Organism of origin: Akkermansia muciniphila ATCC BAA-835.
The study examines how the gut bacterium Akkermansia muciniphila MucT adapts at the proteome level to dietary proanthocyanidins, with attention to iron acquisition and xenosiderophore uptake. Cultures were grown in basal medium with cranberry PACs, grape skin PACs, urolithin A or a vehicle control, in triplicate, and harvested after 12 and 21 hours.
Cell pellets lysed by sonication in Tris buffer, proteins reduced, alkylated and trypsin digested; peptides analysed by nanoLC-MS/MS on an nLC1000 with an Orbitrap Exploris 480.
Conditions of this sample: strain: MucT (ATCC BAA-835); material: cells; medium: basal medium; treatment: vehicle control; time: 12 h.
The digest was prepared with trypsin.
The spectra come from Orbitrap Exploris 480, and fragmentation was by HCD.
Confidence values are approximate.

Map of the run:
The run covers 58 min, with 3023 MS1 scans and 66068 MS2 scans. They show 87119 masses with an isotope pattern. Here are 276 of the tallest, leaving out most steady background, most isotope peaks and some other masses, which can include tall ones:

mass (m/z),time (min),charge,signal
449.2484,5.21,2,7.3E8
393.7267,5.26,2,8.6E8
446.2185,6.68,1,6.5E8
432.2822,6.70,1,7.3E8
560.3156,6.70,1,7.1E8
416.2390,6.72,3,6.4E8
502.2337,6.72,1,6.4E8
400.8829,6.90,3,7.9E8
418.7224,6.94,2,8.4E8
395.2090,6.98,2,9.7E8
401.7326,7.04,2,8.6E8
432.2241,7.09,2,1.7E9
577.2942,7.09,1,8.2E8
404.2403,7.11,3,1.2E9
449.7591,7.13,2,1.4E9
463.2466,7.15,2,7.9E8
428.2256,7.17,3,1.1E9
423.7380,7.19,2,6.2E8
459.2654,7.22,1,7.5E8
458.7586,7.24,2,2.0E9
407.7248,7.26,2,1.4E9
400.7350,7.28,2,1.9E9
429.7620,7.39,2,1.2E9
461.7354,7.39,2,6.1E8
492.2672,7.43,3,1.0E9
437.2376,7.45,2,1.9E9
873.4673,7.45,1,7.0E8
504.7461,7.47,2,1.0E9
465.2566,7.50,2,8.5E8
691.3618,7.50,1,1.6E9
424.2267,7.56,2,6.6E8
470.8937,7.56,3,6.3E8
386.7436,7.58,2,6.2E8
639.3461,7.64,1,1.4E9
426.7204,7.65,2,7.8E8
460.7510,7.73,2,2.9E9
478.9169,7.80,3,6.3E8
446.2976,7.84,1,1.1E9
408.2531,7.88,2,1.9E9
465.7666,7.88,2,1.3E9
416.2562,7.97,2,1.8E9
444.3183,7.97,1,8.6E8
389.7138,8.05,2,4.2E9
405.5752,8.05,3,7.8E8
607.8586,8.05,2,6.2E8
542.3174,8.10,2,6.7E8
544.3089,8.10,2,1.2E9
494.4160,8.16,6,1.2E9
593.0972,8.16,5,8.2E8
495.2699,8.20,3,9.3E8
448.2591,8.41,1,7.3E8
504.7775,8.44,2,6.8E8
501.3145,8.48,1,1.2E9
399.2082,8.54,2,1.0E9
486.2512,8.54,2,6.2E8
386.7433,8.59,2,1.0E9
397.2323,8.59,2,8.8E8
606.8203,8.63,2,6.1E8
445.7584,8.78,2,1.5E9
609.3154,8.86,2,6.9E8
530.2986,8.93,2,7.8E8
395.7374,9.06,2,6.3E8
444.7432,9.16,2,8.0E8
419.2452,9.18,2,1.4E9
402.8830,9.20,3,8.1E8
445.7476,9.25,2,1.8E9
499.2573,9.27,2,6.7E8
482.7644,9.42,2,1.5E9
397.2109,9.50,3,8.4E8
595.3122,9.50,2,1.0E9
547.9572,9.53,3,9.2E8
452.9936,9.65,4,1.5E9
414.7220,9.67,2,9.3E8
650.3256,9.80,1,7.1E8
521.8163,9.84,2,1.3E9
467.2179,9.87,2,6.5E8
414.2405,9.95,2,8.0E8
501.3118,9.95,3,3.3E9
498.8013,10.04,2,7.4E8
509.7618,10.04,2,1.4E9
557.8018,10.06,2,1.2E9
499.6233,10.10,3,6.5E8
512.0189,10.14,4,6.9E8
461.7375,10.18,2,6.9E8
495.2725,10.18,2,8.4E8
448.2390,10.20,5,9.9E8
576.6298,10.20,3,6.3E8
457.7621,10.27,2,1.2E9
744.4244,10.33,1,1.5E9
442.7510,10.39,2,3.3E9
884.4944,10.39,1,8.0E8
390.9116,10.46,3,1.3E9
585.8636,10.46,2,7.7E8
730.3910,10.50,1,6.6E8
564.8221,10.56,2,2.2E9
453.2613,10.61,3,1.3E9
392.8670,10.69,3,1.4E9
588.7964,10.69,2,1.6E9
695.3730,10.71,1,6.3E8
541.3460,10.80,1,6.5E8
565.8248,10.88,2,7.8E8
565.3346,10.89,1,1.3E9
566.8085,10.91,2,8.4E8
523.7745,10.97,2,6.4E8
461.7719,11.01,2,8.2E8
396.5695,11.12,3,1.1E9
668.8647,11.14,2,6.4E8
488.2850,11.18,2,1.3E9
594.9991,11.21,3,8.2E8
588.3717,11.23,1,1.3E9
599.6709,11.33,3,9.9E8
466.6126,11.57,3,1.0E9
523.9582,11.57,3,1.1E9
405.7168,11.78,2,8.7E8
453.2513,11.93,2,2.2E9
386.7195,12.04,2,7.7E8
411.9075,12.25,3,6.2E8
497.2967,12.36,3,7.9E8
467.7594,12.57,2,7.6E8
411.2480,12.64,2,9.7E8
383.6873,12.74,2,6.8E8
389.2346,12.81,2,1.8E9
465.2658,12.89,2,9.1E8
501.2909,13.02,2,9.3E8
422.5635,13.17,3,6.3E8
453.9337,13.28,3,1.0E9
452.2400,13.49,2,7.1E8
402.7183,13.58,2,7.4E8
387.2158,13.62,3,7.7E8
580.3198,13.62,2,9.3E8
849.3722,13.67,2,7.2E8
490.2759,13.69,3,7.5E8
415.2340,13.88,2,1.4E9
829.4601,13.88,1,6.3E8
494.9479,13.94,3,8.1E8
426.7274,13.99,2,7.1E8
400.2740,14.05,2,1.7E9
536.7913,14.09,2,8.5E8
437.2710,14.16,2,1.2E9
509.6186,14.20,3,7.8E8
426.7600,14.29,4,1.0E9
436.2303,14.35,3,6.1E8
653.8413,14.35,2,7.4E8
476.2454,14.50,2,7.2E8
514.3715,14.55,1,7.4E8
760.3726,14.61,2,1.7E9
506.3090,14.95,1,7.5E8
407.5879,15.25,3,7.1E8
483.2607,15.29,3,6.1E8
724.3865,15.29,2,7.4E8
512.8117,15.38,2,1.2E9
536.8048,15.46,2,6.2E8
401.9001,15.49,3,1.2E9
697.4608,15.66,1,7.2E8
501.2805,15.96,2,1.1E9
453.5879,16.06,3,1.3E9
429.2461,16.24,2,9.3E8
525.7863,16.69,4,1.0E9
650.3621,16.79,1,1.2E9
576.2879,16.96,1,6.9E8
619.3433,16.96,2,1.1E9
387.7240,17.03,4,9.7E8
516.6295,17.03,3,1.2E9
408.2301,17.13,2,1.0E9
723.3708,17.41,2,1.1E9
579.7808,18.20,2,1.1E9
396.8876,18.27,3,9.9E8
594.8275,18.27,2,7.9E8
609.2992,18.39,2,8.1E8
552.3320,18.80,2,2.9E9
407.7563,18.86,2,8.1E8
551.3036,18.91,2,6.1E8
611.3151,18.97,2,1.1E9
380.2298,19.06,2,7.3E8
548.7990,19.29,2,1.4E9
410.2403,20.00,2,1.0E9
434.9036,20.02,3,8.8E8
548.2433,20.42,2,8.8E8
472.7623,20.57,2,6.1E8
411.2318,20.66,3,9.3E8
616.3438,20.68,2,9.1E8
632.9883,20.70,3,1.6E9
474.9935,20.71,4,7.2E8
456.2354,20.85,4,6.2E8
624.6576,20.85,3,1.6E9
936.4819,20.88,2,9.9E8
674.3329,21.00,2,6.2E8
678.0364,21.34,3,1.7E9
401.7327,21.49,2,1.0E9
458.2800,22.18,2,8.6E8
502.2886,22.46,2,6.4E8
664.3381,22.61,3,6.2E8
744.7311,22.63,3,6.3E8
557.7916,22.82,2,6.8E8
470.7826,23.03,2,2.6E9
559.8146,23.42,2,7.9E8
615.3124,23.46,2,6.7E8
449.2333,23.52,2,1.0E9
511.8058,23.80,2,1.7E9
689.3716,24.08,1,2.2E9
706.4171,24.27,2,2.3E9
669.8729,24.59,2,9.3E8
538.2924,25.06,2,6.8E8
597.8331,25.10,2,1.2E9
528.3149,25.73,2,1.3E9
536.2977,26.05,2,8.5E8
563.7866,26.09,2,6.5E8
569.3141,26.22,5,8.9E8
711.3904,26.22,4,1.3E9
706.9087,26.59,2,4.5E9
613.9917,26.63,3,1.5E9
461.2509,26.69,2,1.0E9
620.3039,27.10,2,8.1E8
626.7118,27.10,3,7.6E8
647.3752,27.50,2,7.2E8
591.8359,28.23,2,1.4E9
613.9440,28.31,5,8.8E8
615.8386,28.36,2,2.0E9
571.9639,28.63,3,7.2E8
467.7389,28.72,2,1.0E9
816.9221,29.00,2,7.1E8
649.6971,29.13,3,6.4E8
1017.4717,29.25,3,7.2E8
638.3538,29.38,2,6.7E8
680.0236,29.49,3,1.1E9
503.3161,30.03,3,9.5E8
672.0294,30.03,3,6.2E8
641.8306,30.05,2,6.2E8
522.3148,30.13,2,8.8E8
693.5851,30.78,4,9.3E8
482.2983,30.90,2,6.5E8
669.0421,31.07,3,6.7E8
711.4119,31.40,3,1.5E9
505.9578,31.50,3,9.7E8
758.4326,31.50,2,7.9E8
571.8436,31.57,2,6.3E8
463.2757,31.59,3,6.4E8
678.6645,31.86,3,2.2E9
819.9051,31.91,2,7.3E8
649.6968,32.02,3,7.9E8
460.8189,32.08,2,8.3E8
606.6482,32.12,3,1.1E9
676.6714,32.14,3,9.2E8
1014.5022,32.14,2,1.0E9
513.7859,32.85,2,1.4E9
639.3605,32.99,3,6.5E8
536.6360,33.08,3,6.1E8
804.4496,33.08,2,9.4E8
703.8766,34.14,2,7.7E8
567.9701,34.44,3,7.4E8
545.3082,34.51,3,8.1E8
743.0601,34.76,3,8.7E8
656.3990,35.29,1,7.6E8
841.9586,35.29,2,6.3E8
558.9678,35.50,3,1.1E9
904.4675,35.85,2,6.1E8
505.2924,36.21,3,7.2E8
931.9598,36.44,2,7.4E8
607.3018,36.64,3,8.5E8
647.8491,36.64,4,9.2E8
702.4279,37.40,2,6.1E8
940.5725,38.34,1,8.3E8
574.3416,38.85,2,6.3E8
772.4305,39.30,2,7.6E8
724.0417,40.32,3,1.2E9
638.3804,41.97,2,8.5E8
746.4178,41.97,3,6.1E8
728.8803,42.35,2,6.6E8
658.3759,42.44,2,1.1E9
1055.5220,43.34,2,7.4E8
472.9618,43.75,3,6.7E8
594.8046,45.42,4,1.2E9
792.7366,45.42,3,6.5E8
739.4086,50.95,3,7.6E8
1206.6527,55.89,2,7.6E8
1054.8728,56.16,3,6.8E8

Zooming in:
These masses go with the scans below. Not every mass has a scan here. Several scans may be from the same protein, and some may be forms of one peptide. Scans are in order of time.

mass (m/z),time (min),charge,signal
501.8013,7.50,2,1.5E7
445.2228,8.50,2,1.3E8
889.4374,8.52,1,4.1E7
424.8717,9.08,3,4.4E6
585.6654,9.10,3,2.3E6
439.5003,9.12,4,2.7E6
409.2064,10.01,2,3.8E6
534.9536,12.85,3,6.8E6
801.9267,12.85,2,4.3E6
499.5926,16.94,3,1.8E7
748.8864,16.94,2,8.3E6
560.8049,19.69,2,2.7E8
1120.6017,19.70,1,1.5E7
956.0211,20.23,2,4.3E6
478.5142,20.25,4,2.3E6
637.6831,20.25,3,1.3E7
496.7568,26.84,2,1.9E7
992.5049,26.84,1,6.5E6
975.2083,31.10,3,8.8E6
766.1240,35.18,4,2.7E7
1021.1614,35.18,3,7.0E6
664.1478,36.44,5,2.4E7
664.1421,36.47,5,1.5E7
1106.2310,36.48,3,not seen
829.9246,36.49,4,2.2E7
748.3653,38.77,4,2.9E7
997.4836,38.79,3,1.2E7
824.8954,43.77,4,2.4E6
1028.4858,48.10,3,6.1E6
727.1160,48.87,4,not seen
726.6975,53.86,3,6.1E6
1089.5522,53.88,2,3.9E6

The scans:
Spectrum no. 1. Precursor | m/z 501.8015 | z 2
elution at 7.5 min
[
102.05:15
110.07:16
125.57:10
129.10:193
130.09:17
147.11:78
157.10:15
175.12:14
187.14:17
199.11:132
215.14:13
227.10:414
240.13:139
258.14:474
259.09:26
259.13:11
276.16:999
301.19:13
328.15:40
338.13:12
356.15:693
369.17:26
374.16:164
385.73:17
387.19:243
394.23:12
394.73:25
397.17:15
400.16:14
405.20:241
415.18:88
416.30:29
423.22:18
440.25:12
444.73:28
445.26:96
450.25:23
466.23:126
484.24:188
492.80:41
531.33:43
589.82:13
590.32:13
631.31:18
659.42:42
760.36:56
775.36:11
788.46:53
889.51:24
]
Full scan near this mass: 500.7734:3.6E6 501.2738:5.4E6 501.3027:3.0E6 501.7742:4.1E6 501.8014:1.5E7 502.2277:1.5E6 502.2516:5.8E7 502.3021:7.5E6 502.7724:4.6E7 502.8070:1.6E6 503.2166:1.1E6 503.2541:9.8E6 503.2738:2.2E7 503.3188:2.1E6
Top hit: LTEKDKLR
Probability correct: 0.90
Also possible: none in contention
Matched peaks:
  102.05 imm(E)
  175.12 y1
  187.14 a2
  215.14 b2
  385.73 y6-H2O^2+
  394.73 y6^2+
  416.30 y3
  445.26 y7^2+
  492.80 parent-H2O^2+
  531.33 y4
  659.42 y5
  788.46 y6
  889.51 y7

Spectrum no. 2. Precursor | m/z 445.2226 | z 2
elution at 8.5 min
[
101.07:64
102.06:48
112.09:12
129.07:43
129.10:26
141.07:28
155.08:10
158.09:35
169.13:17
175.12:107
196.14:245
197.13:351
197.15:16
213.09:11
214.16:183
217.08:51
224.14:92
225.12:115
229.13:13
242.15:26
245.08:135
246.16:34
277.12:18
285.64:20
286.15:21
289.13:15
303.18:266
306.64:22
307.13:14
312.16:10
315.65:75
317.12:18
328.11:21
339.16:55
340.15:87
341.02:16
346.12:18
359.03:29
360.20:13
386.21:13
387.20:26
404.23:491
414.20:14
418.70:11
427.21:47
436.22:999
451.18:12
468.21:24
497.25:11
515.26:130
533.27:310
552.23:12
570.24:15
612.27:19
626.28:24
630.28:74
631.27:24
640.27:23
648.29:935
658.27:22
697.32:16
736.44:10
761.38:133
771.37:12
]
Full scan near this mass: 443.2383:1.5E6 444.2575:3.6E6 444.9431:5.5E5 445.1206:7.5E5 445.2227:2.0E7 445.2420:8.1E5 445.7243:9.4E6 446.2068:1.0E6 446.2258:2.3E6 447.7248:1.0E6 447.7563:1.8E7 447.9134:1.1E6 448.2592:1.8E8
Top hit: QLDETGAR
Probability correct: 0.99
Also possible: none in contention
Matched peaks:
  101.07 a1
  102.06 imm(E)
  112.09 imm(R-NH3)
  129.07 internal GA
  158.09 y1-NH3
  175.12 y1
  214.16 a2
  217.08 internal DE-CO
  224.14 b2-H2O
  225.12 b2-NH3
  242.15 b2
  245.08 internal DE
  246.16 y2
  286.15 y3-NH3
  303.18 y3
  315.65 y6-H2O^2+
  328.11 internal DET-H2O
  339.16 b3-H2O
  340.15 b3-NH3
  346.12 internal DET
  386.21 y4-H2O
  387.20 y4-NH3
  404.23 y4
  436.22 parent-H2O^2+
  468.21 b4-H2O
  515.26 y5-H2O
  533.27 y5
  570.24 b5-NH3
  626.28 b6-H2O
  630.28 y6-H2O
  631.27 y6-NH3
  648.29 y6
  697.32 b7-H2O
  761.38 y7

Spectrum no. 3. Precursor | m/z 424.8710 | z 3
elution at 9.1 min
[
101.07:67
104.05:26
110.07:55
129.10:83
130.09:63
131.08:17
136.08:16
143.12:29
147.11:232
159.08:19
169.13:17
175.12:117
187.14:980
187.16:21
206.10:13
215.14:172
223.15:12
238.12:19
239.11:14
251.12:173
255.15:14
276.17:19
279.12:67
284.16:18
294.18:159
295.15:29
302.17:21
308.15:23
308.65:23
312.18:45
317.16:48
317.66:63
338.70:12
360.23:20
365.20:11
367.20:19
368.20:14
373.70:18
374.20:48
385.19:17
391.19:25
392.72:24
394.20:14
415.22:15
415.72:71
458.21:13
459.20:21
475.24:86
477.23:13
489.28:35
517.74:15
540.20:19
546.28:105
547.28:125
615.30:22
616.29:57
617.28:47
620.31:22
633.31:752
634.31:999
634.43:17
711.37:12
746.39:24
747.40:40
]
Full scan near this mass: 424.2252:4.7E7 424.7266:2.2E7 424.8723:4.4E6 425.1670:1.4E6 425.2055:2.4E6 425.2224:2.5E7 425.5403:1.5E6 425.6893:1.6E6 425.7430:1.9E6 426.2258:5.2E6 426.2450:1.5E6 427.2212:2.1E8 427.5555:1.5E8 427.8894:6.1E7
Top hit: THDADLMEKGR
Probability correct: 0.90
Also possible: none in contention
Matched peaks:
  104.05 imm(M)
  110.07 imm(H)
  175.12 y1
  239.11 b2
  360.23 y3
  367.20 y6^2+
  391.19 y10^3+
  489.28 y4
  517.74 y9^2+
  540.20 b5
  620.31 y5
Looks chimeric with: TLSAYHR (2+), giving b2 215.14, b3 302.17, y2 312.18, y3 475.24, y4 546.28, y5 633.31, y6 746.39

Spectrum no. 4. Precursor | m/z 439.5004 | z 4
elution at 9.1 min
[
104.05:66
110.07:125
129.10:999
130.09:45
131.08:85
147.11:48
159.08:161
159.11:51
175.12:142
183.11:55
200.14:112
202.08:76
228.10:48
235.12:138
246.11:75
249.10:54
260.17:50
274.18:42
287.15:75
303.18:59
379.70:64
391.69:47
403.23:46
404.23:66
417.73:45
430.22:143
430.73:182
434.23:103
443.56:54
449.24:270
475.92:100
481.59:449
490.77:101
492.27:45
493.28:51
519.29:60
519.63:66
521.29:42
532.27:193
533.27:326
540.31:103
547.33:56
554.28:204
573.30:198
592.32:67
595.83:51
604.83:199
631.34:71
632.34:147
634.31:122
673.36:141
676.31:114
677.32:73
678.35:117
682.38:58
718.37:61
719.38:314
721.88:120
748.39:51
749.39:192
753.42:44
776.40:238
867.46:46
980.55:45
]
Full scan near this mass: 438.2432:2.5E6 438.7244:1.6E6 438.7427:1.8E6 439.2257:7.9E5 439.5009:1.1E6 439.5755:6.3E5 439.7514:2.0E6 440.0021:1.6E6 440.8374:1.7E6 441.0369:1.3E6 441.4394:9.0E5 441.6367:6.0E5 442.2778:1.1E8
Top hit: AKIPHEVLNAKNHQR
Probability correct: 0.99
Also possible: none in contention
Matched peaks:
  110.07 imm(H)
  175.12 y1
  183.11 b2-NH3
  200.14 b2
  303.18 y2
  434.23 y7^2+
  449.24 y11^3+
  481.59 y12^3+
  490.77 y8^2+
  493.28 b9-NH3^2+
  519.29 y13^3+
  540.31 y9^2+
  547.33 b5
  554.28 y4
  595.83 y10-H2O^2+
  604.83 y10^2+
  673.36 y11^2+
  682.38 y5
  721.88 y12^2+
  753.42 y6
  867.46 y7
  980.55 y8
Looks chimeric with: TGSVEEVR (2+), giving b2 159.08, b3 246.11, y3 403.23, y4 532.27, y5 631.34, y6 718.37

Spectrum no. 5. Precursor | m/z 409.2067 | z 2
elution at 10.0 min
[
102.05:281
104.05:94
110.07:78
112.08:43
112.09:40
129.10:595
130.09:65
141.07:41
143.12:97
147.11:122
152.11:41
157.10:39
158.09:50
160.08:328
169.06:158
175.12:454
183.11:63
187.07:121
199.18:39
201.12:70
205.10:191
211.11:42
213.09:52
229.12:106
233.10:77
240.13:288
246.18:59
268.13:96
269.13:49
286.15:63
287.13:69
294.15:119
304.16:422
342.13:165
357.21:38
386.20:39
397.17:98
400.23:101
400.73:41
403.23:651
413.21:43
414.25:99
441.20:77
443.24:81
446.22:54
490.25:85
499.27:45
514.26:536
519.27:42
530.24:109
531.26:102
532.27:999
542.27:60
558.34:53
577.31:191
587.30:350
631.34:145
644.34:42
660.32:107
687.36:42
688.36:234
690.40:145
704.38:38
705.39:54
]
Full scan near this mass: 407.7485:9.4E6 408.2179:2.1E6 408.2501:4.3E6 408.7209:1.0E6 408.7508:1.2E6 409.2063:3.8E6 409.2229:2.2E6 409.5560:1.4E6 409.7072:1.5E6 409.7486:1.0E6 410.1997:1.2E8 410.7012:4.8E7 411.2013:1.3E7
Top hit: EGVEVER
Probability correct: 0.99
Also possible: none in contention
Matched peaks:
  102.05 a1
  112.09 imm(R-NH3)
  129.10 internal GV-CO
  157.10 internal GV
  158.09 y1-NH3
  169.06 b2-H2O
  175.12 y1
  187.07 b2
  201.12 internal VE-CO
  211.11 internal VE-H2O
  229.12 internal VE
  268.13 b3-H2O
  286.15 y2-H2O
  287.13 y2-NH3
  304.16 y2
  386.20 y3-NH3
  397.17 b4-H2O
  403.23 y3
  514.26 y4-H2O
  532.27 y4
  631.34 y5
  688.36 y6

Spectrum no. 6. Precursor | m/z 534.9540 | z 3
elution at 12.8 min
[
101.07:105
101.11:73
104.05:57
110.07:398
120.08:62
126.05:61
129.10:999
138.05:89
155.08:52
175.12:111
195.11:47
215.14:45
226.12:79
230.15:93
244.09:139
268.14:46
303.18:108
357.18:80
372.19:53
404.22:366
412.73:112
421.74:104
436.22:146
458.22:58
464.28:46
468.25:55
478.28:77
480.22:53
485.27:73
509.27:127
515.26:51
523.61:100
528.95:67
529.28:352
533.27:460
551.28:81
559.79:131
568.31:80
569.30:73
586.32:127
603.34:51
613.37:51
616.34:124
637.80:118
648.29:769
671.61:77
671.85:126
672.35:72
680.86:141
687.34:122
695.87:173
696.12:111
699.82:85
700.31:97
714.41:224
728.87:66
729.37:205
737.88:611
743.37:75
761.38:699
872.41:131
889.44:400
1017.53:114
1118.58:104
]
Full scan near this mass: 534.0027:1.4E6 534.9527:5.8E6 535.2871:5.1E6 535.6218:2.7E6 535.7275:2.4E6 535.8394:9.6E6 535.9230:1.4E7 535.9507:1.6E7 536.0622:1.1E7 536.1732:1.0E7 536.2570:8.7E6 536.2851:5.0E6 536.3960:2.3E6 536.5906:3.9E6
Compared with scan 2, the neutral mass is about 713.41 Da heavier. The peaks in common include scan 2's y1, y3, y4, y5, y6 and y7.
Top hit: KNELTKQLDETGAR
Probability correct: 0.99
Also possible: none in contention
Matched peaks:
  101.07 imm(Q)
  101.11 a1
  175.12 y1
  215.14 internal LT
  226.12 b2-NH3
  230.15 internal TK
  244.09 internal NE
  303.18 y3
  357.18 internal NEL
  372.19 b3
  404.22 y4
  412.73 b7-H2O^2+
  421.74 b7^2+
  436.22 y8-H2O^2+
  458.22 internal NELT
  468.25 b4-NH3
  478.28 b8^2+
  485.27 b4
  509.27 y9^2+
  515.26 y5-H2O
  528.95 parent-H2O^3+
  529.28 parent-NH3^3+
  533.27 y5
  551.28 y10-NH3^2+
  559.79 y10^2+
  568.31 b5-H2O
  586.32 b5
  616.34 y11^2+
  648.29 y6
  671.85 y12-H2O^2+
  672.35 y12-NH3^2+
  680.86 y12^2+
  714.41 b6
  728.87 y13-H2O^2+
  729.37 y13-NH3^2+
  737.88 y13^2+
  743.37 y7-H2O
  761.38 y7
  872.41 y8-NH3
  889.44 y8
  1017.53 y9
  1118.58 y10

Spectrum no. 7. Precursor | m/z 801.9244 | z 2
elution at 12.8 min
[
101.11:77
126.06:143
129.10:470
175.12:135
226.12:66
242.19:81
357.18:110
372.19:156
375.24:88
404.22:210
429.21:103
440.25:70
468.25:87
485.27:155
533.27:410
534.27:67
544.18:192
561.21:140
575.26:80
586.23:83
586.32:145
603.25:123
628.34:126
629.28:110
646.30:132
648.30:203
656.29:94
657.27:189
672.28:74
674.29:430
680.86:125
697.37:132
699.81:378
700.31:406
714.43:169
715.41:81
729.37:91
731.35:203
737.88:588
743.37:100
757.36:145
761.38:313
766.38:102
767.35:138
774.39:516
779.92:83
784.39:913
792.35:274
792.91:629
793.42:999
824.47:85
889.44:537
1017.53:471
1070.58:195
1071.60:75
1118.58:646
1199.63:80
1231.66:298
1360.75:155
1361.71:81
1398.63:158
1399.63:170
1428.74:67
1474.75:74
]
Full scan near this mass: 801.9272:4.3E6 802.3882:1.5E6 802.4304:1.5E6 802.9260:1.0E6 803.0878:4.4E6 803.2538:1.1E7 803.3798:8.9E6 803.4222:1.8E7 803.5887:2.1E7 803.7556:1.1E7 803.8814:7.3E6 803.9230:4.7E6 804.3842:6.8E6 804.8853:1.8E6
The same neutral mass as scan 6, at another charge and at about the same time. The peaks in common include scan 6's y5, y6, y7, y8, y9, y10, y12^2+ and y13^2+.
Top hit: KNELTKQLDETGAR
Probability correct: 0.99
Also possible: none in contention
Matched peaks:
  101.11 a1
  175.12 y1
  226.12 b2-NH3
  357.18 internal NEL
  372.19 b3
  404.22 y4
  468.25 b4-NH3
  485.27 b4
  533.27 y5
  586.32 b5
  648.30 y6
  680.86 y12^2+
  729.37 y13-NH3^2+
  737.88 y13^2+
  743.37 y7-H2O
  761.38 y7
  793.42 parent-NH3^2+
  824.47 b7-H2O
  889.44 y8
  1017.53 y9
  1070.58 b9
  1118.58 y10
  1199.63 b10
  1231.66 y11
  1428.74 b13
  1474.75 y13

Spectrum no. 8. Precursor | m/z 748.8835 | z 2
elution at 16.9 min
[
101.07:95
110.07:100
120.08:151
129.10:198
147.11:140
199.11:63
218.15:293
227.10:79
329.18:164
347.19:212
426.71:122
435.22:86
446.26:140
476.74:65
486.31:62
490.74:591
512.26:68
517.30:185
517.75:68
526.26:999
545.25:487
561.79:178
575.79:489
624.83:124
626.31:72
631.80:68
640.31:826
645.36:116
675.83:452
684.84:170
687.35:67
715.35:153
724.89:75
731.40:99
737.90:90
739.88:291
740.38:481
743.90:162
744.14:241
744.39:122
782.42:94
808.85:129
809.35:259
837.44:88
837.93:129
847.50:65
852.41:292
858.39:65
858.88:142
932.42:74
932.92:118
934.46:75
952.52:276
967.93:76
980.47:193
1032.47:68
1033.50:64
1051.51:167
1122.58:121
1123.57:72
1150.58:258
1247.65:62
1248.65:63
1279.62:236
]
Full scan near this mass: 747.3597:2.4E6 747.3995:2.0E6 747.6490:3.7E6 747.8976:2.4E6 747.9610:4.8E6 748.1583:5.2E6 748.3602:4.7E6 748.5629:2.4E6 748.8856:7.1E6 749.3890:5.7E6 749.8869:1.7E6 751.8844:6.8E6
Top hit: RWSDGLHQAVEAK
Probability correct: 0.99
Also possible: none in contention
Matched peaks:
  101.07 imm(Q)
  110.07 imm(H)
  129.10 y1-H2O
  147.11 y1
  218.15 y2
  329.18 y3-H2O
  347.19 y3
  426.71 b7^2+
  446.26 y4
  490.74 b8^2+
  517.30 y5
  517.75 b9-NH3^2+
  526.26 b9^2+
  545.25 b4
  575.79 b10^2+
  631.80 b11-NH3^2+
  640.31 b11^2+
  645.36 y6
  675.83 b12^2+
  687.35 a6
  715.35 b6
  739.88 parent-H2O^2+
  740.38 parent-NH3^2+
  782.42 y7
  852.41 b7
  952.52 y9
  980.47 b8
  1033.50 b9-H2O
  1051.51 b9
  1122.58 a10
  1150.58 b10
  1279.62 b11

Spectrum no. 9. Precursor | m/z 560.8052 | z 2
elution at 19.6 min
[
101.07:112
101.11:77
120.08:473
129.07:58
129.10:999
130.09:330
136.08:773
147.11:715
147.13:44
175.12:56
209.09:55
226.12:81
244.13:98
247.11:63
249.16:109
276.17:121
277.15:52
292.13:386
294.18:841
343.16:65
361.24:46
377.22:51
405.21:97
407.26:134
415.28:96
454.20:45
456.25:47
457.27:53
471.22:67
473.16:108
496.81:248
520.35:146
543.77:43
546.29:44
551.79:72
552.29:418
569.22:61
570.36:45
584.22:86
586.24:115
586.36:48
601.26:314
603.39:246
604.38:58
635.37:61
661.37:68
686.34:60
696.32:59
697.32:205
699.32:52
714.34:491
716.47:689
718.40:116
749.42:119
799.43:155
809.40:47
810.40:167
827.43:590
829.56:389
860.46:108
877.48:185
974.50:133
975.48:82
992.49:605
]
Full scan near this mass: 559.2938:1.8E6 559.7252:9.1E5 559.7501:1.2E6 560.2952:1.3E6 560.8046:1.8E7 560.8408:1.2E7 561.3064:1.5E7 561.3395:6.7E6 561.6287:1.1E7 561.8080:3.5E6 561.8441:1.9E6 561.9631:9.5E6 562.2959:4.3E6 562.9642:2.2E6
Top hit: KDQNDLIFK
Probability correct: 0.99
Also possible: none in contention
Matched peaks:
  101.07 imm(Q)
  101.11 a1
  120.08 imm(F)
  129.10 y1-H2O
  130.09 y1-NH3
  147.11 y1
  226.12 b2-H2O
  244.13 b2
  276.17 y2-H2O
  277.15 y2-NH3
  292.13 b5-H2O^2+
  294.18 y2
  343.16 internal NDL
  405.21 b7-H2O^2+
  407.26 y3
  456.25 internal NDLI
  471.22 internal QNDL
  473.16 internal DQND
  520.35 y4
  551.79 parent-H2O^2+
  552.29 parent-NH3^2+
  601.26 b5
  635.37 y5
  697.32 b6-NH3
  714.34 b6
  749.42 y6
  799.43 a7
  810.40 b7-NH3
  827.43 b7
  860.46 y7-NH3
  877.48 y7
  974.50 b8
  975.48 y8-NH3
Looks chimeric with: GAYLLNKTLK (2+), giving b2 129.07, y3 361.24, y5 603.39, y6 716.47, y7 829.56

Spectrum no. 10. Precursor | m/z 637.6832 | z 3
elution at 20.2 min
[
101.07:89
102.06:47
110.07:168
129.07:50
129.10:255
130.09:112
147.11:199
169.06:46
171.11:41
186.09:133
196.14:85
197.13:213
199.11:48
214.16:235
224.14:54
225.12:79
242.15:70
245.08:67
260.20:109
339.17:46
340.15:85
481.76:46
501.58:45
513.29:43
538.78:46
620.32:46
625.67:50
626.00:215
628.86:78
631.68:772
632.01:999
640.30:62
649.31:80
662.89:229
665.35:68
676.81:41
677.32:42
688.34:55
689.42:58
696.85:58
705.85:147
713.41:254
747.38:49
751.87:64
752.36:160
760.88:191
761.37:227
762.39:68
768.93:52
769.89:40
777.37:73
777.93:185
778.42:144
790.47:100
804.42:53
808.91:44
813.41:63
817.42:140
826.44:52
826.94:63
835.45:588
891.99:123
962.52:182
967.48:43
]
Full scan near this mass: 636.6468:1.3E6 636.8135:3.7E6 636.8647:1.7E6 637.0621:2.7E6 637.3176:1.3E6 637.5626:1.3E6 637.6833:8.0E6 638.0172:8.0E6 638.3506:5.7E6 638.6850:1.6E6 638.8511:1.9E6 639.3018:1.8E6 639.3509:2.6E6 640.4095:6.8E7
Top hit: QLDETGARLHTTSQLLK
Probability correct: 0.99
Also possible: none in contention
Matched peaks:
  101.07 a1
  102.06 imm(E)
  110.07 imm(H)
  129.07 internal GA
  129.10 y1-H2O
  130.09 y1-NH3
  147.11 y1
  214.16 a2
  224.14 b2-H2O
  225.12 b2-NH3
  242.15 b2
  245.08 internal DE
  260.20 y2
  339.17 b3-H2O
  340.15 b3-NH3
  631.68 parent-H2O^3+
  632.01 parent-NH3^3+
  662.89 y12^2+
  689.42 y6
  696.85 b13-H2O^2+
  705.85 b13^2+
  713.41 y13^2+
  760.88 b14-H2O^2+
  761.37 b14-NH3^2+
  768.93 y14-H2O^2+
  769.89 b14^2+
  777.93 y14^2+
  790.47 y7
  817.42 b15-H2O^2+
  826.94 y15-NH3^2+
  835.45 y15^2+
  891.99 y16^2+
  967.48 b9-NH3

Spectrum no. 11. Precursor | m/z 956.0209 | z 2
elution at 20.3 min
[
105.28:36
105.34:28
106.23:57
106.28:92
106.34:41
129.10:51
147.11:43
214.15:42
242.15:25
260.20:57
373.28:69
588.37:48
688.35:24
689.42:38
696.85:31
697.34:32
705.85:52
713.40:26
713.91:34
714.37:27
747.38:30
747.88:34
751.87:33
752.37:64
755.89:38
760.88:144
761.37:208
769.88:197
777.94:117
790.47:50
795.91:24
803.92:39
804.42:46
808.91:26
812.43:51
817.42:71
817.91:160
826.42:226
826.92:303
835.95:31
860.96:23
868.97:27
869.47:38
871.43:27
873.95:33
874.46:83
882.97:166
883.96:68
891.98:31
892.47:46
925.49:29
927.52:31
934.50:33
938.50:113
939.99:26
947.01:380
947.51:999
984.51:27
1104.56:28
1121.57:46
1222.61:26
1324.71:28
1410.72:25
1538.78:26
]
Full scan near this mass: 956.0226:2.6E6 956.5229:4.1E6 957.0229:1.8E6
Same neutral mass as scan 10, at another charge and at about the same time. Recurring here: scan 10's b14^2+, y1, y2, y6, y7, y13^2+, y14^2+ and y16^2+.
Top hit: QLDETGARLHTTSQLLK
Probability correct: 0.99
Also possible: none in contention
Matched peaks:
  129.10 y1-H2O
  147.11 y1
  214.15 a2
  242.15 b2
  260.20 y2
  373.28 y3
  588.37 y5
  689.42 y6
  696.85 b13-H2O^2+
  697.34 b13-NH3^2+
  705.85 b13^2+
  713.40 y13^2+
  713.91 y13^2+ isotope
  760.88 b14-H2O^2+
  761.37 b14-NH3^2+
  769.88 b14^2+
  777.94 y14^2+
  790.47 y7
  817.42 b15-H2O^2+
  817.91 b15-NH3^2+
  826.42 b15^2+
  826.92 y15-NH3^2+
  871.43 b8
  873.95 b16-H2O^2+
  874.46 b16-NH3^2+
  882.97 b16^2+
  891.98 y16^2+
  927.52 y8
  947.01 parent-H2O^2+
  947.51 parent-NH3^2+
  984.51 b9
  1104.56 b10-NH3
  1121.57 b10
  1222.61 b11
  1410.72 b13
  1538.78 b14

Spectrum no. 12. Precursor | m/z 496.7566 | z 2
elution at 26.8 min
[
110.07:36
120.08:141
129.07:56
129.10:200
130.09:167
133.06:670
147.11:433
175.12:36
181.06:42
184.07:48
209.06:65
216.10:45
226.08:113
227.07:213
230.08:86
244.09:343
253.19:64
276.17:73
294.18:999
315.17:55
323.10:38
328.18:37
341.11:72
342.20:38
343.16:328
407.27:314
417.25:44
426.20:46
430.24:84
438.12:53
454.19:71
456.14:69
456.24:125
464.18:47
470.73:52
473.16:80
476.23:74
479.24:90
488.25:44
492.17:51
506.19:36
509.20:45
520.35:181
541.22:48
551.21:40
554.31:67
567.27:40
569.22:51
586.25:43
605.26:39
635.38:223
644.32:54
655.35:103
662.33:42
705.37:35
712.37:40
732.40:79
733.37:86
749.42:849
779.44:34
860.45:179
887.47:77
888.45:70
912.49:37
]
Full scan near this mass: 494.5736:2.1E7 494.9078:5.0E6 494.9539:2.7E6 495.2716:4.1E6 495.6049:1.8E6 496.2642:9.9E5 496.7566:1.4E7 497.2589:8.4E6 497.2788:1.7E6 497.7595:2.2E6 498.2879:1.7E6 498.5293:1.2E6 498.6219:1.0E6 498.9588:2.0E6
Against scan 9, this peptide measures about 128.10 Da lighter. The peaks in common include that scan's y1, y2, y3, y4, y5 and y6. Shifted by that mass: scan 9's b5 to 473.16 (b4 here), b6 to 586.25 (b5 here).
Top hit: DQNDLIFK
Probability correct: 0.99
Also possible: none in contention
Matched peaks:
  120.08 imm(F)
  129.10 y1-H2O
  130.09 y1-NH3
  147.11 y1
  216.10 a2
  226.08 b2-H2O
  227.07 b2-NH3
  230.08 internal ND
  244.09 b2
  276.17 y2-H2O
  294.18 y2
  341.11 b3-NH3
  342.20 internal DLI
  343.16 internal NDL
  407.27 y3
  430.24 y7-H2O^2+
  456.14 b4-NH3
  456.24 internal NDLI
  473.16 b4
  488.25 parent-NH3^2+
  520.35 y4
  569.22 b5-NH3
  586.25 b5
  635.38 y5
  732.40 y6-NH3
  749.42 y6
  860.45 y7-NH3

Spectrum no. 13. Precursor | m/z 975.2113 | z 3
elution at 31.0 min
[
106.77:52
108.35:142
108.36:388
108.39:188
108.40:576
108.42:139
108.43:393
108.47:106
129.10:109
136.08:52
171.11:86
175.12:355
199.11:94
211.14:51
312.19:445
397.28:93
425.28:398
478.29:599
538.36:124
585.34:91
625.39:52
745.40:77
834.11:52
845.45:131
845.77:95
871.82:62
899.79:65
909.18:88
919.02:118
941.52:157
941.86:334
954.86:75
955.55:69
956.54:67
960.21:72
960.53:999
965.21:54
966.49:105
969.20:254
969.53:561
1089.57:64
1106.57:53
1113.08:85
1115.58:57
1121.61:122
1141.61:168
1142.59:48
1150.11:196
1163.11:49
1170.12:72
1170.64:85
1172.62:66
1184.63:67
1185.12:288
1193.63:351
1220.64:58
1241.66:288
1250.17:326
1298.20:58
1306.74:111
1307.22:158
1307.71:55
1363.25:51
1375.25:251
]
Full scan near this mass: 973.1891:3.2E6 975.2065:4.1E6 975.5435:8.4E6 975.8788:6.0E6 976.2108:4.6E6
Top hit: TPLIISGPAVVTREQQYDTLRPAIER
Probability correct: 0.90
Also possible: none in contention
Matched peaks:
  136.08 imm(Y)
  171.11 a2
  175.12 y1
  199.11 b2
  211.14 internal PL
  312.19 b3
  397.28 a4
  425.28 b4
  478.29 y8^2+
  538.36 b5
  585.34 y5
  625.39 b6
  745.40 y12^2+
  969.20 parent-H2O^3+
  969.53 parent-NH3^3+
  1113.08 y19-NH3^2+
  1121.61 y19^2+
  1141.61 y20-NH3^2+
  1150.11 y20^2+
  1184.63 y21-H2O^2+
  1185.12 y21-NH3^2+
  1193.63 y21^2+
  1241.66 y22-NH3^2+
  1250.17 y22^2+
  1298.20 y23-NH3^2+
  1363.25 y24^2+
  1375.25 b25^2+

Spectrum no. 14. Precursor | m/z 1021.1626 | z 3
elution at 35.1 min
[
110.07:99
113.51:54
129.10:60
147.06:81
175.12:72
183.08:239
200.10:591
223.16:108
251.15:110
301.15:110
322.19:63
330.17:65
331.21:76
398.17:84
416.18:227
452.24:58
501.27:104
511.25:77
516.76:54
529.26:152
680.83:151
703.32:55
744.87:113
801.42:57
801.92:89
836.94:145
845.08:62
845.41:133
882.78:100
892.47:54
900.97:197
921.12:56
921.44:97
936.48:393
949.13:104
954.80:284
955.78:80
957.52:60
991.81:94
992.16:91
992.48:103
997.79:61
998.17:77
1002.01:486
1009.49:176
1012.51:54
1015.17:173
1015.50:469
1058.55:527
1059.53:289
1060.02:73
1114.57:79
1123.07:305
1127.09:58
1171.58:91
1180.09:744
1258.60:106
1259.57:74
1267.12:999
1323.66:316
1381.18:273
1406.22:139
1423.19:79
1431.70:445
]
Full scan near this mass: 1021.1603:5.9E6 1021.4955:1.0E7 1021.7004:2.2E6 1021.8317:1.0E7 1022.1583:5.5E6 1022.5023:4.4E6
Top hit: AQTDLC[Propionamide]NELMAQALKAQEEGRTEEVGR
Probability correct: 0.90
Also possible: none in contention
Matched peaks:
  175.12 y1
  183.08 b2-NH3
  200.10 b2
  301.15 b3
  330.17 internal TDL
  331.21 y3
  398.17 b4-H2O
  416.18 b4
  452.24 y8^2+
  501.27 a5
  511.25 b5-H2O
  516.76 y9^2+
  529.26 b5
  680.83 y12^2+
  703.32 b6
  744.87 y13^2+
  801.42 y14^2+
  801.92 y14^2+ isotope
  836.94 y15^2+
  892.47 y16-NH3^2+
  900.97 y16^2+
  921.12 y24^3+
  936.48 y17^2+
  954.80 y25^3+
  1002.01 y18^2+
  1015.17 parent-H2O^3+
  1015.50 b18^2+
  1058.55 y19^2+
  1114.57 y20-NH3^2+
  1123.07 y20^2+
  1171.58 y21-NH3^2+
  1180.09 y21^2+
  1258.60 y22-NH3^2+
  1267.12 y22^2+
  1323.66 y23^2+
  1381.18 y24^2+
  1423.19 y25-NH3^2+
  1431.70 y25^2+

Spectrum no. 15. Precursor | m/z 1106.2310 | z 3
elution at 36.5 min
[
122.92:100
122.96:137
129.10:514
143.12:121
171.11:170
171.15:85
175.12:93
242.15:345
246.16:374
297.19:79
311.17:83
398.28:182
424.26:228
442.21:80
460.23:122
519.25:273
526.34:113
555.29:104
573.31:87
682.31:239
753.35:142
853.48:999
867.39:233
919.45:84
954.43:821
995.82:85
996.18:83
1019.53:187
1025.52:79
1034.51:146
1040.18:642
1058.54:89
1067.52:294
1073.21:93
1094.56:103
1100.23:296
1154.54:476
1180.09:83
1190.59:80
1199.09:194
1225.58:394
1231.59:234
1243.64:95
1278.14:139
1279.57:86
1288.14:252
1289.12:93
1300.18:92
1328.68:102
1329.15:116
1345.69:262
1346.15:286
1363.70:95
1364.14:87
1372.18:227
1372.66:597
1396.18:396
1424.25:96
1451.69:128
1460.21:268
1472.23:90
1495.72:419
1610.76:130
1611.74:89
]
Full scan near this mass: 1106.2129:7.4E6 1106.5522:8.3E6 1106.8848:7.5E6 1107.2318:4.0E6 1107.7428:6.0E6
Against scan 14, this peptide measures about 255.21 Da heavier. The peaks in common include that scan's y1, y19^2+ and y21^2+.
Top hit: VVKAQTDLCNELMAQALKAQEEGRTEEVGR
Probability correct: 0.90
Also possible: none in contention
Matched peaks:
  171.15 a2
  175.12 y1
  398.28 b4
  526.34 b5
  1040.18 y28^3+
  1058.54 y19^2+
  1073.21 y29^3+
  1100.23 parent-H2O^3+
  1180.09 y21^2+
  1199.09 b22-NH3^2+
  1231.59 y22^2+
  1288.14 y23^2+
  1396.18 y25^2+
  1451.69 y26-NH3^2+
  1460.21 y26^2+
  1495.72 y27^2+

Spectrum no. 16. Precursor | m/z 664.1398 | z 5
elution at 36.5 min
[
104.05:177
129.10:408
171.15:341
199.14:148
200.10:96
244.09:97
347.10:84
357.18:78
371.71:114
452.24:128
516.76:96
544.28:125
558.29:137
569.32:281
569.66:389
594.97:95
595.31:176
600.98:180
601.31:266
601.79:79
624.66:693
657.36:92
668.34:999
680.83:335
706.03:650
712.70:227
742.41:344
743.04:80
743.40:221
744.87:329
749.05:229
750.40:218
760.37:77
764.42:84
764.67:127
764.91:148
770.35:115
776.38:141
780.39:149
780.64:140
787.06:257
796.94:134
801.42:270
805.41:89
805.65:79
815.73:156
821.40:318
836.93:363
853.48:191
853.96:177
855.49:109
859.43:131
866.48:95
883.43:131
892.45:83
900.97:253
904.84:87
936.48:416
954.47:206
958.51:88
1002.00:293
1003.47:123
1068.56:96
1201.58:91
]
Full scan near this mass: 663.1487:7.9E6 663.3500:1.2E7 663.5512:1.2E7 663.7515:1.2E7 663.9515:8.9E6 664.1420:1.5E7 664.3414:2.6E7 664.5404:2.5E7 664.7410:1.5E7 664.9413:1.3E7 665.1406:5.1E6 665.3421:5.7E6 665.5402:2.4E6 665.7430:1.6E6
Compared with scan 14, the neutral mass is about 255.20 Da heavier. Shared peaks include scan 14's y9^2+, y12^2+, y13^2+, y14^2+, y15^2+, y16^2+, y17^2+ and y18^2+. Moved by the same mass: that scan's b6 to 958.51 (b9 here).
Top hit: VVKAQTDLCNELMAQALKAQEEGRTEEVGR
Probability correct: 0.99
Also possible: none in contention
Matched peaks:
  104.05 imm(M)
  171.15 a2
  199.14 b2
  200.10 internal AQ
  244.09 internal NE
  347.10 internal CNE
  357.18 internal NEL
  371.71 b7^2+
  452.24 y8^2+
  516.76 y9^2+
  558.29 y15^3+
  600.98 y16^3+
  624.66 y17^3+
  668.34 y18^3+
  680.83 y12^2+
  706.03 y19^3+
  742.41 b7
  744.87 y13^2+
  749.05 y20^3+
  787.06 y21^3+
  801.42 y14^2+
  805.41 b22^3+
  821.40 y22^3+
  836.93 y15^2+
  855.49 b8
  892.45 y16-NH3^2+
  900.97 y16^2+
  936.48 y17^2+
  958.51 b9
  1002.00 y18^2+
  1201.58 b11

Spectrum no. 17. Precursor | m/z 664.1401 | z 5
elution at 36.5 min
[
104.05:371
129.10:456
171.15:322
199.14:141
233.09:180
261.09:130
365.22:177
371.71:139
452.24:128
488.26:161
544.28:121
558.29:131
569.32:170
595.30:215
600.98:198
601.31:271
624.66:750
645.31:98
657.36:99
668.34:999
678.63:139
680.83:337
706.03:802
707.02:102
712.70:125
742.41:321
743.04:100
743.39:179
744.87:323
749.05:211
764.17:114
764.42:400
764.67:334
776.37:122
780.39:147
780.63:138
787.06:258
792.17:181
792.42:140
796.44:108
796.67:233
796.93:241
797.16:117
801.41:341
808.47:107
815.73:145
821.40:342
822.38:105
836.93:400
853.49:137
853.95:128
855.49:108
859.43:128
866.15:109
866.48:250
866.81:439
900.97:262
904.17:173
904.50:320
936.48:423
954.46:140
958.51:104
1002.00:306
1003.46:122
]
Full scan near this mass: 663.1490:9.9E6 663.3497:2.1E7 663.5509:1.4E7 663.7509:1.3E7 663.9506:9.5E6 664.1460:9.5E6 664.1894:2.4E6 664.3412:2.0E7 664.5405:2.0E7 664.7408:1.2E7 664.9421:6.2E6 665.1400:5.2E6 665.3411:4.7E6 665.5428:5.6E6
The same precursor as scan 16 and at about the same time. Shared peaks include that scan's y17^2+, y17^3+, y18^2+, y18^3+, y19^3+, y20^3+, y21^3+ and y22^3+.
Top hit: VVKAQTDLCNELMAQALKAQEEGRTEEVGR
Probability correct: 0.99
Also possible: none in contention
Matched peaks:
  104.05 imm(M)
  171.15 a2
  199.14 b2
  371.71 b7^2+
  452.24 y8^2+
  558.29 y15^3+
  600.98 y16^3+
  624.66 y17^3+
  645.31 y11^2+
  668.34 y18^3+
  680.83 y12^2+
  706.03 y19^3+
  742.41 b7
  744.87 y13^2+
  749.05 y20^3+
  787.06 y21^3+
  801.41 y14^2+
  821.40 y22^3+
  836.93 y15^2+
  855.49 b8
  900.97 y16^2+
  936.48 y17^2+
  958.51 b9
  1002.00 y18^2+

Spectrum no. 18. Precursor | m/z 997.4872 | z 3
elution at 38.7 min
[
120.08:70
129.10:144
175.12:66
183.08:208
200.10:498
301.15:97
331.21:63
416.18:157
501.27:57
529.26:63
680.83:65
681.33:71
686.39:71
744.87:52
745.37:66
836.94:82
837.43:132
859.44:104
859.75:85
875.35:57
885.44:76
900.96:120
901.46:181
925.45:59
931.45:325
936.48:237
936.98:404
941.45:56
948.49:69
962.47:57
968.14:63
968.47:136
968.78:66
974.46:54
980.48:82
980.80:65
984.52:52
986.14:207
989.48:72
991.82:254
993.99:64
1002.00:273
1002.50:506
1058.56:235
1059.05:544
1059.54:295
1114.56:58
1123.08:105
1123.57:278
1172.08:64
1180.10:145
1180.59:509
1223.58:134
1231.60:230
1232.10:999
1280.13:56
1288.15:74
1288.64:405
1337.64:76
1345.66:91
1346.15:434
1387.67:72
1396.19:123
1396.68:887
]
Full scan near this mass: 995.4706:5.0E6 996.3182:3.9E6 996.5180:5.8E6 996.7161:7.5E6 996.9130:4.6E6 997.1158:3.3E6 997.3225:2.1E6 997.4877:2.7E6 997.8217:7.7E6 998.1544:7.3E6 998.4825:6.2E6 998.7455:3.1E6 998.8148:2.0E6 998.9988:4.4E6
Against scan 14, this peptide measures about 71.03 Da lighter. The peaks in common include that scan's y13^2+, y15^2+, y16^2+, y17^2+, y18^2+, y19^2+, y20^2+ and y21^2+. Moved by the same mass, divided by the ion's charge: that scan's y22^2+ to 1231.60, y23^2+ to 1288.15, y24^2+ to 1345.66, y25^2+ to 1396.19.
Top hit: AQTDLCNELMAQALKAQEEGRTEEVGR
Probability correct: 0.99
Also possible: none in contention
Matched peaks:
  175.12 y1
  183.08 b2-NH3
  200.10 b2
  301.15 b3
  331.21 y3
  416.18 b4
  501.27 a5
  529.26 b5
  680.83 y12^2+
  681.33 y12^2+ isotope
  744.87 y13^2+
  745.37 y13^2+ isotope
  836.94 y15^2+
  837.43 y15^2+ isotope
  875.35 b8
  885.44 y8-H2O
  900.96 y16^2+
  901.46 y16^2+ isotope
  936.48 y17^2+
  936.98 y17^2+ isotope
  991.82 parent-NH3^3+
  1002.00 y18^2+
  1002.50 y18^2+ isotope
  1058.56 y19^2+
  1114.56 y20-NH3^2+
  1123.08 y20^2+
  1180.10 y21^2+
  1231.60 y22^2+
  1288.15 y23^2+
  1345.66 y24^2+
  1387.67 y25-NH3^2+
  1396.19 y25^2+

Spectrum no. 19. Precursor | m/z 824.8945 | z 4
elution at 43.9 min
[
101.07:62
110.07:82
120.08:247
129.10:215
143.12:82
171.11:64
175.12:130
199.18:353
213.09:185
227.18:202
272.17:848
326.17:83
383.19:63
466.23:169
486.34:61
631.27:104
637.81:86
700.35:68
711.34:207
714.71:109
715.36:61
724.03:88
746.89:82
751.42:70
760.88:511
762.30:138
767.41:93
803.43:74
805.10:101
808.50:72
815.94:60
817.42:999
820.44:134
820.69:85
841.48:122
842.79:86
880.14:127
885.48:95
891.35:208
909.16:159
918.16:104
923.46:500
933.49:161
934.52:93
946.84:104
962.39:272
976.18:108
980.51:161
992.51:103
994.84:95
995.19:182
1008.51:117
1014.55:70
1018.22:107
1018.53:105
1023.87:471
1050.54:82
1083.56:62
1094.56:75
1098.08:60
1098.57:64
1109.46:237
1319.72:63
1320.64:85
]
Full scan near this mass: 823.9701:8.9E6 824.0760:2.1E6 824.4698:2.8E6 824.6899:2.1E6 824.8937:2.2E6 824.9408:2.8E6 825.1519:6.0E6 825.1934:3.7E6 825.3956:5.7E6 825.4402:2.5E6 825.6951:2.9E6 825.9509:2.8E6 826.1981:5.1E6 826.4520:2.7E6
Top hit: GREVISPGHPEDFVLPDLGTAFAEMDEDPR
Probability correct: 0.90
Also possible: none in contention
Matched peaks:
  110.07 imm(H)
  120.08 imm(F)
  143.12 internal LG-CO
  171.11 internal LG
  175.12 y1
  213.09 internal PD
  272.17 y2
  326.17 internal LPD
  383.19 internal PDLG
  631.27 y5
  637.81 b12^2+
  711.34 b13^2+
  760.88 b14^2+
  817.42 b15^2+
  891.35 y7
  923.46 b17^2+
  933.49 b9
  962.39 y8
  1008.51 b19^2+
  1094.56 b21^2+
  1109.46 y9

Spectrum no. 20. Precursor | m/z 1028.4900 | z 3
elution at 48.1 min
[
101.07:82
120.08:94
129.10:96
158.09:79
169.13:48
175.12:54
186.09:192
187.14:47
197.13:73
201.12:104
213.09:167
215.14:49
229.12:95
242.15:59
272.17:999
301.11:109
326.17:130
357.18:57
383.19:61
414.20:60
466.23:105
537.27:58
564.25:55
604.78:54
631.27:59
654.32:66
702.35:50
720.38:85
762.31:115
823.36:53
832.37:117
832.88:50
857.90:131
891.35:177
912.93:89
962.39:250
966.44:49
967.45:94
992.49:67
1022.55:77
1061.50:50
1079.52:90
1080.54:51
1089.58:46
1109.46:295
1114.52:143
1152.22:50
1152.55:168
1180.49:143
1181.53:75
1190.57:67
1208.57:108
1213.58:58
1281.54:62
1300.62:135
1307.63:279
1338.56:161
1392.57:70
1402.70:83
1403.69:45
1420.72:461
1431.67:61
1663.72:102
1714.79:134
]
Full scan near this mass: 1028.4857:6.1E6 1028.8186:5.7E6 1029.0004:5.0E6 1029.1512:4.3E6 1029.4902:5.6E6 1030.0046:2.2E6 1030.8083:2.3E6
Relative to scan 19, this peptide measures about 213.10 Da lighter. The peaks in common include scan 19's y1, y2, y5, y7, y8 and y9. Moved by the same mass, divided by the ion's charge: scan 19's b13^2+ to 604.78 (b11^2+ here), b14^2+ to 654.32 (b12^2+ here).
Top hit: EVISPGHPEDFVLPDLGTAFAEMDEDPR
Probability correct: 0.90
Also possible: none in contention
Matched peaks:
  120.08 imm(F)
  158.09 y1-NH3
  175.12 y1
  201.12 a2
  213.09 internal PD
  229.12 b2
  272.17 y2
  326.17 internal LPD
  383.19 internal PDLG
  604.78 b11^2+
  631.27 y5
  654.32 b12^2+
  702.35 b7-H2O
  762.31 y6
  823.36 y15-H2O^2+
  832.37 y15^2+
  891.35 y7
  962.39 y8
  1109.46 y9
  1152.55 b22-H2O^2+
  1180.49 y10
  1208.57 b11
  1281.54 y11
  1307.63 b12
  1338.56 y12
  1402.70 b13-H2O
  1420.72 b13
  1663.72 y15
Looks chimeric with: TLQPWMSVFYDETGAVGR (2+), giving b2 215.14, y9 967.45, y10 1114.52, y11 1213.58, y12 1300.62, y15 1714.79

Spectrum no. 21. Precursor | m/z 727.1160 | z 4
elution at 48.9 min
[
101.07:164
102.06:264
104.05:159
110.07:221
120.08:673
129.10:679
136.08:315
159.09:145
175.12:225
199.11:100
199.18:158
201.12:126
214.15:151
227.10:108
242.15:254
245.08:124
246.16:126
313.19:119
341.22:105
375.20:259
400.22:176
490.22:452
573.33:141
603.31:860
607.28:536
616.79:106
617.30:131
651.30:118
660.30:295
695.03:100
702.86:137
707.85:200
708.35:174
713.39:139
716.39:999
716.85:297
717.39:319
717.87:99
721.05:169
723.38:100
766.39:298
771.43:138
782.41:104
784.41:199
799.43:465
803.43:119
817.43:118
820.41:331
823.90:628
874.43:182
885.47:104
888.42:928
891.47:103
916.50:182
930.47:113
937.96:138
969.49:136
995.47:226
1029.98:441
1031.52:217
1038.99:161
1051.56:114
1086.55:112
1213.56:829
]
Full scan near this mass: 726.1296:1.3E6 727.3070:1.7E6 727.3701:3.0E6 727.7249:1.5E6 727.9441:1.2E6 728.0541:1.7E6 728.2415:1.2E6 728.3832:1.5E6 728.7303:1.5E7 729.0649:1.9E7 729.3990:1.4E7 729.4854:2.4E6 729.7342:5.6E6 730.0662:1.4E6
Top hit: SEQVQRGHYFSIVDEVDSILIDEAR
Probability correct: 0.99
Also possible: none in contention
Matched peaks:
  101.07 imm(Q)
  102.06 imm(E)
  110.07 imm(H)
  120.08 imm(F)
  136.08 imm(Y)
  175.12 y1
  201.12 internal SI
  245.08 internal DE
  246.16 y2
  375.20 y3
  490.22 y4
  603.31 y5
  616.79 b10^2+
  651.30 b11-H2O^2+
  660.30 b11^2+
  707.85 b12-H2O^2+
  708.35 b12-NH3^2+
  716.39 y6
  716.85 b12^2+
  766.39 b13^2+
  823.90 b14^2+
  888.42 b15^2+
  916.50 y8
  937.96 b16^2+
  995.47 b17^2+
  1029.98 b18-H2O^2+
  1031.52 y9
  1038.99 b18^2+

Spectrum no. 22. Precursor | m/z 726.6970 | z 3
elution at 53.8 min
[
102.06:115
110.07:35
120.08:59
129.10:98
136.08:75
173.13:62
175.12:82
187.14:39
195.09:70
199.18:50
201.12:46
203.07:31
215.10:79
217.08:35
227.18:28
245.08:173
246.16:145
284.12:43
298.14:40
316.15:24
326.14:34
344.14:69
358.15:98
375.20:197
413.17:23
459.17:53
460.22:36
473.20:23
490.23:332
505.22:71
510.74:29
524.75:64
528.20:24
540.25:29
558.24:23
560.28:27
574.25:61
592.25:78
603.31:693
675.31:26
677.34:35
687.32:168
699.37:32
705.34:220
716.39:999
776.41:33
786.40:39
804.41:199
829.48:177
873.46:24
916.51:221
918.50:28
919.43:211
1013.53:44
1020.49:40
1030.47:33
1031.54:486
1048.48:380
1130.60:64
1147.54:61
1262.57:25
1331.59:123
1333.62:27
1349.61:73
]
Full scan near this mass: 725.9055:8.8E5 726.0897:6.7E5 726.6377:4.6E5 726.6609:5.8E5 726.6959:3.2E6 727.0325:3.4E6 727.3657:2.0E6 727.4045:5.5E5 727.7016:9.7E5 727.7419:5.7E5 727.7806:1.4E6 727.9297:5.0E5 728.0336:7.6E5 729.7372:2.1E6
Compared with scan 21, this peptide measures about 727.37 Da lighter. Recurring here: that scan's y1, y2, y3, y4, y5, y6, y8 and y9. Moved by the same mass, divided by the ion's charge: scan 21's b14^2+ to 460.22 (b8^2+ here), b15^2+ to 524.75 (b9^2+ here), b18^2+ to 675.31 (b12^2+ here).
Top hit: GHYFSIVDEVDSILIDEAR
Probability correct: 0.99
Also possible: none in contention
Matched peaks:
  102.06 imm(E)
  110.07 imm(H)
  120.08 imm(F)
  136.08 imm(Y)
  173.13 internal SI-CO
  175.12 y1
  195.09 b2
  199.18 internal IL-CO
  201.12 internal SI
  203.07 internal DS
  215.10 internal VD
  217.08 internal DE-CO
  227.18 internal IL
  245.08 internal DE
  246.16 y2
  298.14 internal DSI-H2O
  316.15 internal DSI
  326.14 internal VDE-H2O
  344.14 internal VDE
  358.15 b3
  375.20 y3
  459.17 internal DEVD
  460.22 b8^2+
  473.20 y4-NH3
  490.23 y4
  505.22 b4
  524.75 b9^2+
  592.25 b5
  603.31 y5
  675.31 b12^2+
  677.34 a6
  687.32 b6-H2O
  699.37 y6-NH3
  705.34 b6
  716.39 y6
  776.41 a7
  786.40 b7-H2O
  804.41 b7
  829.48 y7
  916.51 y8
  919.43 b8
  1013.53 y9-H2O
  1030.47 b9-H2O
  1031.54 y9
  1048.48 b9
  1130.60 y10
  1147.54 b10
  1262.57 b11
  1331.59 b12-H2O
  1349.61 b12

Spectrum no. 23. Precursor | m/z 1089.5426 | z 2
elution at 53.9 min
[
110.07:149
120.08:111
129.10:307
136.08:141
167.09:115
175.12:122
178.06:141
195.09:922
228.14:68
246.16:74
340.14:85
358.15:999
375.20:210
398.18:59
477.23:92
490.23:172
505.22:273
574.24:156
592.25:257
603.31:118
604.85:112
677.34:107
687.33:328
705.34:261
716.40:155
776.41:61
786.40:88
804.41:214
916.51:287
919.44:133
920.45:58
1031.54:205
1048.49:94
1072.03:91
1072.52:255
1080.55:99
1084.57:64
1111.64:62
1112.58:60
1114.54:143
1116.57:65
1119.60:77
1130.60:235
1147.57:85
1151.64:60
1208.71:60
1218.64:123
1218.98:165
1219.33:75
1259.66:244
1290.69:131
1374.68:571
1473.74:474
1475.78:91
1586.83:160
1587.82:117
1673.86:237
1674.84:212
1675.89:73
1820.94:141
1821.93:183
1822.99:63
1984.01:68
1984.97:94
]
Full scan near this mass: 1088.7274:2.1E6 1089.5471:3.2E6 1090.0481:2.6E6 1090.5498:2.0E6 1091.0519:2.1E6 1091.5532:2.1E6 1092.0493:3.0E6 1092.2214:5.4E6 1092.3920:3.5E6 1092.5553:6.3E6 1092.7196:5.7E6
Same neutral mass as scan 22, in a different charge state and at about the same time. Shared peaks include that scan's y2, y3, y4, y5, y6, y8, y9 and y10.
Top hit: GHYFSIVDEVDSILIDEAR
Probability correct: 0.99
Also possible: none in contention
Matched peaks:
  110.07 imm(H)
  120.08 imm(F)
  136.08 imm(Y)
  167.09 a2
  175.12 y1
  195.09 b2
  246.16 y2
  340.14 b3-H2O
  358.15 b3
  375.20 y3
  398.18 internal YFS
  477.23 a4
  490.23 y4
  505.22 b4
  574.24 b5-H2O
  592.25 b5
  603.31 y5
  677.34 a6
  687.33 b6-H2O
  705.34 b6
  716.40 y6
  776.41 a7
  786.40 b7-H2O
  804.41 b7
  916.51 y8
  919.44 b8
  1031.54 y9
  1080.55 parent-H2O^2+
  1130.60 y10
  1259.66 y11
  1374.68 y12
  1473.74 y13
  1586.83 y14
  1673.86 y15
  1820.94 y16
  1821.93 y16 isotope
  1984.01 y17

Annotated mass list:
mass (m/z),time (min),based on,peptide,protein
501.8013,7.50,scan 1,LTEKDKLR,secA
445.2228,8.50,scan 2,QLDETGAR,secA
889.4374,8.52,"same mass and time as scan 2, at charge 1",QLDETGAR,secA
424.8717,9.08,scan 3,THDADLMEKGR,secA
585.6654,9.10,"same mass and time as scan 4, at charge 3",AKIPHEVLNAKNHQR,secA
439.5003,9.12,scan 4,AKIPHEVLNAKNHQR,secA
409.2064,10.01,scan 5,EGVEVER,secA
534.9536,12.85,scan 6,KNELTKQLDETGAR,secA
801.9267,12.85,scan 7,KNELTKQLDETGAR,secA
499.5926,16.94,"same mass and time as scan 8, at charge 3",RWSDGLHQAVEAK,secA
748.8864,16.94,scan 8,RWSDGLHQAVEAK,secA
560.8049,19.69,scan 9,KDQNDLIFK,secA
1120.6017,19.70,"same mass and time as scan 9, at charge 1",KDQNDLIFK,secA
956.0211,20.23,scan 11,QLDETGARLHTTSQLLK,secA
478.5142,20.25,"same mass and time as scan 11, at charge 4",QLDETGARLHTTSQLLK,secA
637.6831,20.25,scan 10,QLDETGARLHTTSQLLK,secA
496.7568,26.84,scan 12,DQNDLIFK,secA
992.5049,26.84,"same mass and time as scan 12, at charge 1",DQNDLIFK,secA
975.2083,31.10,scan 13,TPLIISGPAVVTREQQYDTLRPAIER,secA
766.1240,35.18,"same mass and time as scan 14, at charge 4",AQTDLC[Propionamide]NELMAQALKAQEEGRTEEVGR,secA
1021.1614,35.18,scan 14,AQTDLC[Propionamide]NELMAQALKAQEEGRTEEVGR,secA
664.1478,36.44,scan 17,VVKAQTDLCNELMAQALKAQEEGRTEEVGR,secA
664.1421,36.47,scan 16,VVKAQTDLCNELMAQALKAQEEGRTEEVGR,secA
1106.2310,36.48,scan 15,VVKAQTDLCNELMAQALKAQEEGRTEEVGR,secA
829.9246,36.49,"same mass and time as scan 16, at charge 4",VVKAQTDLCNELMAQALKAQEEGRTEEVGR,secA
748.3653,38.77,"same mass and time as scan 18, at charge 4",AQTDLCNELMAQALKAQEEGRTEEVGR,secA
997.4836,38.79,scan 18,AQTDLCNELMAQALKAQEEGRTEEVGR,secA
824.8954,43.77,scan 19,GREVISPGHPEDFVLPDLGTAFAEMDEDPR,secA
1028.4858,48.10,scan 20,EVISPGHPEDFVLPDLGTAFAEMDEDPR,secA
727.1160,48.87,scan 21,SEQVQRGHYFSIVDEVDSILIDEAR,secA
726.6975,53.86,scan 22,GHYFSIVDEVDSILIDEAR,secA
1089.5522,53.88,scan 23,GHYFSIVDEVDSILIDEAR,secA

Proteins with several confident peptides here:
- Scans 1, 2, 3, 4, 5, 6, 7, 8, 9, 10, 11, 12, 13, 14, 15, 16, 17, 18, 19, 20, 21, 22 and 23: 17 peptides of Protein translocase subunit SecA (secA, B2UPV6). These scans cover residues 279-359, 418-464, 466-488, 521-540, 594-602 and 645-659 of its 1117 residues.